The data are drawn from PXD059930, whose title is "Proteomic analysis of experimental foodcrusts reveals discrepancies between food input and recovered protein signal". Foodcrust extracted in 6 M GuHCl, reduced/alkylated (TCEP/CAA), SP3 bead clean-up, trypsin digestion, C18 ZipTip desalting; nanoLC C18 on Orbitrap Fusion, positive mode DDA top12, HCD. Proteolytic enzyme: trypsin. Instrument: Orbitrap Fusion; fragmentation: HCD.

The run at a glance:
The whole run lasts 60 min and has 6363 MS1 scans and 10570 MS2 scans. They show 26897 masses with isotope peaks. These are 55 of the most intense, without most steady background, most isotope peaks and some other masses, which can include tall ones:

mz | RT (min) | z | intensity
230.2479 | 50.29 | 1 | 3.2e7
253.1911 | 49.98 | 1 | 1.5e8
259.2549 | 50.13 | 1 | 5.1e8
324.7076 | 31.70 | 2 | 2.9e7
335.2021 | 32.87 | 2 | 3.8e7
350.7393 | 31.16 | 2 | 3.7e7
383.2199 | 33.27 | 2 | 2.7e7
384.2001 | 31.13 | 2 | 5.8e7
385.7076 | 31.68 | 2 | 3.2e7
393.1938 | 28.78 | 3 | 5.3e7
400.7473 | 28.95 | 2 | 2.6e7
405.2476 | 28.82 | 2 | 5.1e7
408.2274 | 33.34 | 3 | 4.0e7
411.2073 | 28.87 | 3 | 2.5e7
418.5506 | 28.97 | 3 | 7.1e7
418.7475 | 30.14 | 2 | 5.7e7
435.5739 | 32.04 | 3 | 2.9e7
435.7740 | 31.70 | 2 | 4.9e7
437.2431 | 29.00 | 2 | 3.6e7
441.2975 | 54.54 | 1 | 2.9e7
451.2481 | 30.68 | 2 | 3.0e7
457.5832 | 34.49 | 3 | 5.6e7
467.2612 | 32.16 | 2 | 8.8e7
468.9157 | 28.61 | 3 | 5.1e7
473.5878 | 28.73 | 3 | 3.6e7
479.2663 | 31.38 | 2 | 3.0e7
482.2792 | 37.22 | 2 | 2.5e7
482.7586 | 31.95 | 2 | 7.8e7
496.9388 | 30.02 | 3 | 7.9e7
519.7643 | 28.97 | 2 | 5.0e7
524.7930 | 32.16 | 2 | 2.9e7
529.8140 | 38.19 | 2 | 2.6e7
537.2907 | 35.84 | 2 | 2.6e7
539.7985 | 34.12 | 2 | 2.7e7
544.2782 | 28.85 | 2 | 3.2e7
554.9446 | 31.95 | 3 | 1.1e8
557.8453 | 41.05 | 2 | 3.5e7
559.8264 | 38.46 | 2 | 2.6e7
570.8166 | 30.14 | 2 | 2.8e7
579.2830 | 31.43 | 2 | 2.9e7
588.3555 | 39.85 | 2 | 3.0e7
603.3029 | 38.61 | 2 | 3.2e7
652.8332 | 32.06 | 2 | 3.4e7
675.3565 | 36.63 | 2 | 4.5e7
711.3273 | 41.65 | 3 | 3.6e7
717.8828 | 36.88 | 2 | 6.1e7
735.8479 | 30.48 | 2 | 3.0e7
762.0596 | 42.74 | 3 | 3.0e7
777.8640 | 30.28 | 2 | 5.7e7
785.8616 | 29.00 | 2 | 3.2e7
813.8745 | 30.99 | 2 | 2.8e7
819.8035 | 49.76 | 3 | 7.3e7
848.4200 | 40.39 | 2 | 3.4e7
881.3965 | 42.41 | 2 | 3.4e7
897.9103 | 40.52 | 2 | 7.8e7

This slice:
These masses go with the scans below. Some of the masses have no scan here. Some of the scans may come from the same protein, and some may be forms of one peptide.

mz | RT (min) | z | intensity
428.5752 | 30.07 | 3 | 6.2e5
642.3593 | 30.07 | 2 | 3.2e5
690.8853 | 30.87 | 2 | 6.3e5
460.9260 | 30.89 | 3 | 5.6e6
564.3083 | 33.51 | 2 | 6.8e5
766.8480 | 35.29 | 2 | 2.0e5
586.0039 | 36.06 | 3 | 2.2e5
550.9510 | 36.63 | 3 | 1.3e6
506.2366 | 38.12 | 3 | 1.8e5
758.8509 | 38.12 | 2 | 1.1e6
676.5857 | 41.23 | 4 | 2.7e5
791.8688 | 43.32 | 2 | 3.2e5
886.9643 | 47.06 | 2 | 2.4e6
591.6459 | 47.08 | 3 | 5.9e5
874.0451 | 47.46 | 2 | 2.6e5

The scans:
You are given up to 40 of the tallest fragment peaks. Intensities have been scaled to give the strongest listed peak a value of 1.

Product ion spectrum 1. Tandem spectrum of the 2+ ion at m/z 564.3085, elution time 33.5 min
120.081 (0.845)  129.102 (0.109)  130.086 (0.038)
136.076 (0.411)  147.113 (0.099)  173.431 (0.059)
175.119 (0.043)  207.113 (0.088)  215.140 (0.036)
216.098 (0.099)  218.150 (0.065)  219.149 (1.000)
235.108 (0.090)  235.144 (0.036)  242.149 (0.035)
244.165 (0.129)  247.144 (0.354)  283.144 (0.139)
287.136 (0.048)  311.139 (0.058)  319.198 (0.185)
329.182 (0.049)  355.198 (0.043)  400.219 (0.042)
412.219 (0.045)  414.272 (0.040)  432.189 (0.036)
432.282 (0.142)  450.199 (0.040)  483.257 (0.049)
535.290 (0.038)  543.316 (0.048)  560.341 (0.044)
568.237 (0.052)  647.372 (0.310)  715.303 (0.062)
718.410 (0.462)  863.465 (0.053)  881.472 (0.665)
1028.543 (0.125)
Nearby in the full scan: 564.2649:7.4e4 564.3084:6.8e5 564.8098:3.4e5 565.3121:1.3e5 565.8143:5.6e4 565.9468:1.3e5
Peptide: VFYASQLTAK
How sure: confident
Protein: Elongation factor 2 (O23755)
Peak labels:
219.149	a2
120.081	imm F
881.472	y8
718.410	y7
136.076	imm Y
247.144	b2
647.372	y6
319.198	y3
432.282	y4
283.144	int FY-CO
1028.543	y9
129.102	y1-H2O
147.113	y1
216.098	int SQ
235.108	int YA
207.113	int YA-CO
218.150	y2
311.139	int FY
863.465	y8-H2O
329.182	int SQL
543.316	y5-NH3
287.136	int ASQ
560.341	y5
400.219	int ASQL
450.199	int YASQ
414.272	y4-H2O
130.086	y1-NH3
215.140	int LT
242.149	int QL

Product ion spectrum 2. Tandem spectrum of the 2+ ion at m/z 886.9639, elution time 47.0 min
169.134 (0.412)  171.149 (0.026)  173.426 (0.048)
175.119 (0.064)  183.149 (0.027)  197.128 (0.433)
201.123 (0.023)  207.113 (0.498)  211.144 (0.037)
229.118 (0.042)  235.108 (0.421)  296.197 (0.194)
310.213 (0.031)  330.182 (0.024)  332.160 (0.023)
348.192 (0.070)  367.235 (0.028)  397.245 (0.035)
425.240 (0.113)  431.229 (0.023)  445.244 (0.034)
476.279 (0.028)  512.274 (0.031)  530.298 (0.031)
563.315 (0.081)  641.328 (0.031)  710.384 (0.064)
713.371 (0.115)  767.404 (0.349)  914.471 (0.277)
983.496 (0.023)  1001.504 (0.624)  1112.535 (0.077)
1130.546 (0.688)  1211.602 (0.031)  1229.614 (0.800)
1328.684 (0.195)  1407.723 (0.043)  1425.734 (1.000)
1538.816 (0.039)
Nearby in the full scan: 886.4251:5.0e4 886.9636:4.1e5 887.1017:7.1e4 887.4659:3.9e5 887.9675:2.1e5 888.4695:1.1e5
Peptide: AYLPVVESFGFSSTLR
How sure: confident
Protein: Elongation factor 2 (O23755)
Peak labels:
1425.734	y13
1229.614	y11
1130.546	y10
1001.504	y9
207.113	a2
197.128	int PV
235.108	b2
169.134	int PV-CO
767.404	y7
914.471	y8
1328.684	y12
296.197	int PVV
713.371	y13 2+
425.240	int PVVE
563.315	y5
1112.535	y10-H2O
348.192	b3
710.384	y6
175.119	y1
1407.723	y13-H2O
229.118	int VE
1538.816	y14
211.144	int LP
445.244	b4
512.274	int PVVES
310.213	int LPV
1211.602	y11-H2O
476.279	y4
183.149	int LP-CO
330.182	b3-H2O
201.123	int VE-CO
983.496	y9-H2O

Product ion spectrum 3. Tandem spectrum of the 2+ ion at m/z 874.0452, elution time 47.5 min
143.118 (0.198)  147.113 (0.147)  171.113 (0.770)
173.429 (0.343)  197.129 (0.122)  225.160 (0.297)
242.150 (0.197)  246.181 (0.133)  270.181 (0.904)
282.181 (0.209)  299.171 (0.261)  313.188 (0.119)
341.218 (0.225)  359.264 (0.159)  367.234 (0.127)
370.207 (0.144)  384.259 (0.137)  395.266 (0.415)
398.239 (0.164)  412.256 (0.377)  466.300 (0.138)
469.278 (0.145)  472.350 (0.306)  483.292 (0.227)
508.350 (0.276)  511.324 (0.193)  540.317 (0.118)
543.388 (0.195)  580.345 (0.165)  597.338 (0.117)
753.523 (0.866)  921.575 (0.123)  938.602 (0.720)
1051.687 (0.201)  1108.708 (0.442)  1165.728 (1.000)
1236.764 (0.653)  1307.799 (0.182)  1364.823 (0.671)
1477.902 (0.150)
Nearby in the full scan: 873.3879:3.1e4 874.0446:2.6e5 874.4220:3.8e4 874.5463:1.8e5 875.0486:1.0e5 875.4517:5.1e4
Peptide: VAVLGAAGGIGQPLALLVK
How sure: confident
Protein: malate dehydrogenase (BVRB_5g124340, A0A0J8B8V5)
Peak labels:
1165.728	y12
270.181	b3
753.523	y7
171.113	b2
938.602	y9
1364.823	y15
1236.764	y13
1108.708	y11
395.266	int PLAL
472.350	y4
508.350	int PLALL
299.171	int IGQ
341.218	int AVLG
282.181	int PLA
1051.687	y10
143.118	a2
242.150	int LGA
543.388	y5
511.324	b6
1307.799	y14
359.264	y3
1477.902	y16
147.113	y1
246.181	y2
921.575	y9-NH3
313.188	int LGAA

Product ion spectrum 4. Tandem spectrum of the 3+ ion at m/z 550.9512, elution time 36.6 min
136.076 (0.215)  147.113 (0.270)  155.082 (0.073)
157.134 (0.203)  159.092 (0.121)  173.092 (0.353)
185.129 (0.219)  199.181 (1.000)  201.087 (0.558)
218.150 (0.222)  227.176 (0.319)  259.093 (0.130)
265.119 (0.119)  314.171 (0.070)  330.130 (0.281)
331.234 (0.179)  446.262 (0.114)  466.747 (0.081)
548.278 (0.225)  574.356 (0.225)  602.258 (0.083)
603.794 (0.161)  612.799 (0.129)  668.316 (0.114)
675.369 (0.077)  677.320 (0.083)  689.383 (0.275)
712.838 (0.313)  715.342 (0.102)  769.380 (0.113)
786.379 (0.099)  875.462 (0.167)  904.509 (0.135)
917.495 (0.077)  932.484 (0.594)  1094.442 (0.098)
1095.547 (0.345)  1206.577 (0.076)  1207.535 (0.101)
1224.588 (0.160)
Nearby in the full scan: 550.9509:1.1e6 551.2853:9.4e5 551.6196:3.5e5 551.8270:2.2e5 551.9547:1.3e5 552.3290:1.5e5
Peptide: ILAEEYGWDKDLAK
How sure: confident
Protein: Elongation factor 2 (O23755)
Peak labels:
199.181	a2
932.484	y8
201.087	int AE
173.092	int AE-CO
1095.547	y9
227.176	b2
712.838	y12 2+
330.130	int AEE
689.383	y6
147.113	y1
574.356	y5
548.278	y9 2+
218.150	y2
185.129	int LA
136.076	imm Y
157.134	int LA-CO
331.234	y3
875.462	y7
603.794	y10-H2O 2+
1224.588	y10
259.093	int EE
612.799	y10 2+
159.092	imm W
668.316	y11-H2O 2+
446.262	y4
769.380	y13 2+
677.320	y11 2+
466.747	y8 2+
1206.577	y10-H2O
314.171	int LAE

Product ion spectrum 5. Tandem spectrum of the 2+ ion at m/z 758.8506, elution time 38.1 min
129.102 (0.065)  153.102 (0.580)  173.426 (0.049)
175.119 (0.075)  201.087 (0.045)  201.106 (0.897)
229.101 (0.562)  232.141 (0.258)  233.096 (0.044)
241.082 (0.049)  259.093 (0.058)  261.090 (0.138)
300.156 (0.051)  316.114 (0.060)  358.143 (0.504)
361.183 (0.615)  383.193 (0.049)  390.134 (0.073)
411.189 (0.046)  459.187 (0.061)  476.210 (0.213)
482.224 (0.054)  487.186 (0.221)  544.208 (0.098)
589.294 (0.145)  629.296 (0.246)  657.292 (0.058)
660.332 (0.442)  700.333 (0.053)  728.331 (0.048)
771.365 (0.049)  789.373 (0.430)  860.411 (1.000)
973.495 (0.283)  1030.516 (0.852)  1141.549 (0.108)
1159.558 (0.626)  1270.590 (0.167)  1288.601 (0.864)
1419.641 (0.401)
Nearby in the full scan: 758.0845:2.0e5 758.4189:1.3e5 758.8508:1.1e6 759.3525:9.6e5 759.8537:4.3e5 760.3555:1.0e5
Peptide: PMEEGLAEAIDEGR
How sure: confident
Protein: Elongation factor 2 (O23755)
Peak labels:
860.411	y8
201.106	a2
1288.601	y12
1030.516	y10
1159.558	y11
361.183	y3
229.101	b2
358.143	b3
660.332	y6
789.373	y7
1419.641	y13
973.495	y9
232.141	y2
629.296	a6
487.186	b4
476.210	y4
1270.590	y12-H2O
589.294	y5
261.090	int ME
1141.549	y11-H2O
544.208	b5
175.119	y1
390.134	int MEE
459.187	y4-NH3
316.114	int EEG
657.292	b6
259.093	int EE
700.333	a7
300.156	int EGL
241.082	int EE-H2O
771.365	y7-H2O
728.331	b7
201.087	int AE
233.096	int ME-CO

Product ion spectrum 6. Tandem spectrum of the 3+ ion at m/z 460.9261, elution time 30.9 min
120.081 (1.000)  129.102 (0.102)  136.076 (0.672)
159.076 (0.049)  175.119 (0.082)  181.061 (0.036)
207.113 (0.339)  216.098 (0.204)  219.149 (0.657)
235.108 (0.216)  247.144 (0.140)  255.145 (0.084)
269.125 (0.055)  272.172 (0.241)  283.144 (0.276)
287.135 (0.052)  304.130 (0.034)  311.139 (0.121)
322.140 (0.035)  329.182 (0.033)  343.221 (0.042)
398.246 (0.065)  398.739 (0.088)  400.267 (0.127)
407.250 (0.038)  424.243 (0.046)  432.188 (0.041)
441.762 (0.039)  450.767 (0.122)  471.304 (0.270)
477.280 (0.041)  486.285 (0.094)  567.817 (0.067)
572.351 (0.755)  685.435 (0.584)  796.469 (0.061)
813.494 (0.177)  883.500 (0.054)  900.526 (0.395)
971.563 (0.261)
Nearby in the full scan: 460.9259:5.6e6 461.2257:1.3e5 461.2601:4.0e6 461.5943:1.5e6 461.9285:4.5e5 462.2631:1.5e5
Relative to scan 1, this peptide measures about 253.15 Da heavier. Shared peaks include scan 1's b2. Moved by the same mass: that scan's y1 to 400.267 (y3 here), y2 to 471.304 (y4 here), y3 to 572.351 (y5 here), y4 to 685.435 (y6 here), y5 to 813.494 (y7 here).
Peptide: VFYASQLTAKPR
How sure: confident
Protein: Elongation factor 2 (O23755)
Peak labels:
120.081	imm F
572.351	y5
136.076	imm Y
219.149	a2
685.435	y6
900.526	y8
207.113	int YA-CO
283.144	int FY-CO
471.304	y4
971.563	y9
272.172	y2
235.108	int YA
216.098	int SQ
813.494	y7
247.144	b2
400.267	y3
450.767	y8 2+
311.139	int FY
486.285	y9 2+
398.739	y7-NH3 2+
255.145	y2-NH3
175.119	y1
567.817	y10 2+
398.246	y7-H2O 2+
796.469	y7-NH3
269.125	int ASQ-H2O
883.500	y8-NH3
287.135	int ASQ
159.076	int AS
343.221	y6 2+
477.280	y9-H2O 2+
441.762	y8-H2O 2+
407.250	y7 2+
322.140	int YAS
304.130	int YAS-H2O
329.182	int SQL

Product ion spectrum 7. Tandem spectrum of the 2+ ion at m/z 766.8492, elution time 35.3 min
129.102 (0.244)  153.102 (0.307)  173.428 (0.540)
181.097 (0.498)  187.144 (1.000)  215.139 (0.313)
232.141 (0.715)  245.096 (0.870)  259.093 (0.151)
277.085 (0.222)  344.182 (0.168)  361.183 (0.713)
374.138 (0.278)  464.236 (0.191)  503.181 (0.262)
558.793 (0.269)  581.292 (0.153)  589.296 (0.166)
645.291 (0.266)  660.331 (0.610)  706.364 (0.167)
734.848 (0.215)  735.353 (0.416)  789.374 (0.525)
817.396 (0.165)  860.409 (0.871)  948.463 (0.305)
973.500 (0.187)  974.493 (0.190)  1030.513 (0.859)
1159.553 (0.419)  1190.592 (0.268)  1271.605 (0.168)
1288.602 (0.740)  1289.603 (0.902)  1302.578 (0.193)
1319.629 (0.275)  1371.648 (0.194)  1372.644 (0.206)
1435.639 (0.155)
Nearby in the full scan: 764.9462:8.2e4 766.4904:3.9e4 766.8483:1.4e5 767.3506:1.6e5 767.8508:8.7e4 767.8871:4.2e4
Against scan 5, this peptide measures about 16.00 Da heavier. Recurring here: that scan's y5, y6, y7, y8, y9, y10, y11 and y12. Moved by the same mass: scan 5's b2 to 245.096, b3 to 374.138, b4 to 503.181, y13 to 1435.639.
Peptide: PM(+15.99)EEGLAEAIDEGR
How sure: fairly confident
Alternative assignments: P(+15.99)MEEGLAEAIDEGR [doubtful]
The doubt is over which residue is modified.
Protein: Elongation factor 2 (O23755)
Peak labels, taking the likeliest candidate:
1289.603	y12 iso1
860.409	y8
245.096	b2
1030.513	y10
1288.602	y12
232.141	y2
361.183	y3
660.331	y6
789.374	y7
181.097	b2-CH4SO
1159.553	y11
374.138	b3
503.181	b4
277.085	int M(+15.99)E
734.848	precursor-CH4SO 2+
1372.644	y13-CH4SO iso1
1371.648	y13-CH4SO
973.500	y9
589.296	y5
1435.639	y13
259.093	int EE

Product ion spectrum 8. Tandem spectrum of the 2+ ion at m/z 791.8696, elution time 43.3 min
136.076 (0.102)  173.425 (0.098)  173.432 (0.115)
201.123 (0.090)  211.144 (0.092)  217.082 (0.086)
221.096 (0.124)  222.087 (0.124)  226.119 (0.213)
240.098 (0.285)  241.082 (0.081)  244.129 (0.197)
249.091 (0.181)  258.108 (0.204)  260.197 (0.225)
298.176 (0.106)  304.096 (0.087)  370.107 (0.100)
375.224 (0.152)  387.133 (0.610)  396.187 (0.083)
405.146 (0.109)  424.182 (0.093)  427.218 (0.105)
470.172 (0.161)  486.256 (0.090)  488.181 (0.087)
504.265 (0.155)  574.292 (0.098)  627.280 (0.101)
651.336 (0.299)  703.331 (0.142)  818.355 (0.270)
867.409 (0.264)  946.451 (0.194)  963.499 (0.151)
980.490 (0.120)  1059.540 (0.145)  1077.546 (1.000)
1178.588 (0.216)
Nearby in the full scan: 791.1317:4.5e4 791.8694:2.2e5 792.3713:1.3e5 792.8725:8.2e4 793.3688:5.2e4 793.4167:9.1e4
Peptide: EQM(+15.99)TPLSEFEDKL
How sure: confident
Protein: Elongation factor 2 (O23755)
Peak labels:
1077.546	y9
387.133	b3-H2O
651.336	y5
240.098	b2-H2O
867.409	y7
260.197	y2
1178.588	y10
258.108	b2
244.129	int DK
249.091	int M(+15.99)T
504.265	y4
375.224	y3
1059.540	y9-H2O
703.331	int PLSEFE
221.096	int M(+15.99)T-CO
980.490	y8
405.146	b3
298.176	int PLS
427.218	int PLSE
211.144	int PL
201.123	int LS
486.256	y4-H2O
488.181	b4-H2O
217.082	int SE
241.082	b2-NH3

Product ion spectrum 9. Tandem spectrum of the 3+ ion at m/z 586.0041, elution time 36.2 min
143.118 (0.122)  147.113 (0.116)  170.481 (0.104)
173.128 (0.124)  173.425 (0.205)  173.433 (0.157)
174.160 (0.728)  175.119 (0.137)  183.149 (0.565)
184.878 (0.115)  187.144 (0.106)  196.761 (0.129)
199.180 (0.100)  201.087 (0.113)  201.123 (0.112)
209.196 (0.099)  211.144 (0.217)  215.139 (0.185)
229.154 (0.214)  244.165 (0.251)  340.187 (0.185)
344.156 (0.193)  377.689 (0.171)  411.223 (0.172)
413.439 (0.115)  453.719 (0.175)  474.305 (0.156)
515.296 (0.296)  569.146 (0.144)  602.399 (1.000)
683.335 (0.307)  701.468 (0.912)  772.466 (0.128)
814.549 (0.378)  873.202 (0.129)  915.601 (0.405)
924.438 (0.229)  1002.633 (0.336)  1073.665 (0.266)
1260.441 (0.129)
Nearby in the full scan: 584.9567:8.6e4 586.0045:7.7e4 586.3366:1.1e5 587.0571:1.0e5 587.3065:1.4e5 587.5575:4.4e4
Peptide: PLEAGSQASTLVSVIRK
How sure: confident
Protein: Elongation factor 2 (O23755)
Peak labels:
602.399	y5
701.468	y6
183.149	a2
915.601	y8
814.549	y7
1002.633	y9
683.335	b7
1073.665	y10
924.438	b10-H2O
211.144	b2
344.156	int AGSQ
215.139	int TL
340.187	b3
411.223	b4
147.113	y1
201.087	int EA
187.144	int TL-CO

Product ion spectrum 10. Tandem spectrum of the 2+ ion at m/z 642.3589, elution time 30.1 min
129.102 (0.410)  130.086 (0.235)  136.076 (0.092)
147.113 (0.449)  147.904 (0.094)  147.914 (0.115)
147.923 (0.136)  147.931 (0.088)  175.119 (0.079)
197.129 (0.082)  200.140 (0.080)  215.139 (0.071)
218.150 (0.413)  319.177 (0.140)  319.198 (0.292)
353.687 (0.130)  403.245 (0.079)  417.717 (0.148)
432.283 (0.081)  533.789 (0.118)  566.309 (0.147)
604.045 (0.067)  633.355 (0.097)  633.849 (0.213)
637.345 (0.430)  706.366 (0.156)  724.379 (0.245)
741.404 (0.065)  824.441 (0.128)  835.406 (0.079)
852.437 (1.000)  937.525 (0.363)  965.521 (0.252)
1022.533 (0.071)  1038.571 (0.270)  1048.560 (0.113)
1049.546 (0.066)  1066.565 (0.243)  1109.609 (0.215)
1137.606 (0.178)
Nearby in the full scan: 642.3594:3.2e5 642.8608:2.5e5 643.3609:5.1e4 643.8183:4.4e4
Relative to scan 1, this peptide measures about 156.10 Da heavier. The peaks in common include scan 1's y1, y2, y3 and y4. Shifted by that mass: scan 1's b2 to 403.245 (b3 here).
Peptide: RVFYASQLTAK
How sure: confident
Protein: Elongation factor 2 (O23755)
Peak labels:
852.437	b7
147.113	y1
637.345	b5
218.150	y2
129.102	y1-H2O
937.525	a8
319.198	y3
1038.571	a9
965.521	b8
724.379	b6
1066.565	b9
130.086	y1-NH3
1109.609	y10-H2O
633.849	precursor-NH3 2+
1137.606	b10
706.366	b6-H2O
417.717	b7-H2O 2+
566.309	b4
319.177	b5 2+
353.687	b6-H2O 2+
824.441	a7
533.789	b9 2+
1048.560	b9-H2O
633.355	precursor-H2O 2+
136.076	imm Y
197.129	int LT-H2O
432.283	y4
200.140	y2-H2O
403.245	b3
835.406	b7-NH3
215.139	int LT
1049.546	b9-NH3

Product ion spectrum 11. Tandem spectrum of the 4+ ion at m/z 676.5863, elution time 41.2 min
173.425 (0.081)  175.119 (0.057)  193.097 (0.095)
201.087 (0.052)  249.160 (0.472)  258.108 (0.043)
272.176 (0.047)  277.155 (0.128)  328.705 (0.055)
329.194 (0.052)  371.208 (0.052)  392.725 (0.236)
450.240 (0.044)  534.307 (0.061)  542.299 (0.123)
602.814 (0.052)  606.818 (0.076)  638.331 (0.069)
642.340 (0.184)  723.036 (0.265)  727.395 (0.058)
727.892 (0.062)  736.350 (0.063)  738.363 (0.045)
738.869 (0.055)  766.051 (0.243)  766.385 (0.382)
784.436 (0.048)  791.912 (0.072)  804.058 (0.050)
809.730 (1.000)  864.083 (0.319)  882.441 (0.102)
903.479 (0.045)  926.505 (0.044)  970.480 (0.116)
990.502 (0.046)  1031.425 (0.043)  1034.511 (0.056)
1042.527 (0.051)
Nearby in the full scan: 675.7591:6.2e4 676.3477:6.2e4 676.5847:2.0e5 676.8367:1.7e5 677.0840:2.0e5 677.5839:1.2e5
Peptide: LYMEARPMEEGLAEAIDEGRIGPR
How sure: confident
Protein: Elongation factor 2 (O23755)
Peak labels:
809.730	y22 3+
249.160	a2
766.385	y21 3+ iso1
864.083	y23 3+
723.036	y20 3+
766.051	y21 3+
392.725	y7 2+
642.340	y12 2+
277.155	b2
542.299	y10 2+
970.480	y18 2+
882.441	y8-NH3
606.818	y11 2+
791.912	y15 2+
727.892	y14 2+ iso1
727.395	y14 2+
175.119	y1
329.194	y3
201.087	int EA
784.436	y7
450.240	y8 2+

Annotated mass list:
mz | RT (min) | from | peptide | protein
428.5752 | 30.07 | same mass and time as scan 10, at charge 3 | RVFYASQLTAK | Elongation factor 2 (O23755)
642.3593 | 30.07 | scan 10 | RVFYASQLTAK | Elongation factor 2 (O23755)
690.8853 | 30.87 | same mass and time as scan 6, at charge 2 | VFYASQLTAKPR | Elongation factor 2 (O23755)
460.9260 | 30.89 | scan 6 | VFYASQLTAKPR | Elongation factor 2 (O23755)
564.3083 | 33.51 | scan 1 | VFYASQLTAK | Elongation factor 2 (O23755)
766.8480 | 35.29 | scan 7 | PM(+15.99)EEGLAEAIDEGR (site uncertain) | Elongation factor 2 (O23755)
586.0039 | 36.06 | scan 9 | PLEAGSQASTLVSVIRK | Elongation factor 2 (O23755)
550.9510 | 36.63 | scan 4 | ILAEEYGWDKDLAK | Elongation factor 2 (O23755)
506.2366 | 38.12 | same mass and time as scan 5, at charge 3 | PMEEGLAEAIDEGR | Elongation factor 2 (O23755)
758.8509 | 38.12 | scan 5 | PMEEGLAEAIDEGR | Elongation factor 2 (O23755)
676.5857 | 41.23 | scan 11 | LYMEARPMEEGLAEAIDEGRIGPR | Elongation factor 2 (O23755)
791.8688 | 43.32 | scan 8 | EQM(+15.99)TPLSEFEDKL | Elongation factor 2 (O23755)
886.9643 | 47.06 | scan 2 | AYLPVVESFGFSSTLR | Elongation factor 2 (O23755)
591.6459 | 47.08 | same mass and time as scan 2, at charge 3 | AYLPVVESFGFSSTLR | Elongation factor 2 (O23755)
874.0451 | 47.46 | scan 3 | VAVLGAAGGIGQPLALLVK | malate dehydrogenase (A0A0J8B8V5)

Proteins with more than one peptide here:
- Scans 1, 2, 4, 5, 6, 7, 8, 9, 10 and 11: 9 peptides of Elongation factor 2 (O23755). These scans cover residues 587-610, 619-632, 712-724, 771-786, 809-825 and 831-843 of its 843 residues.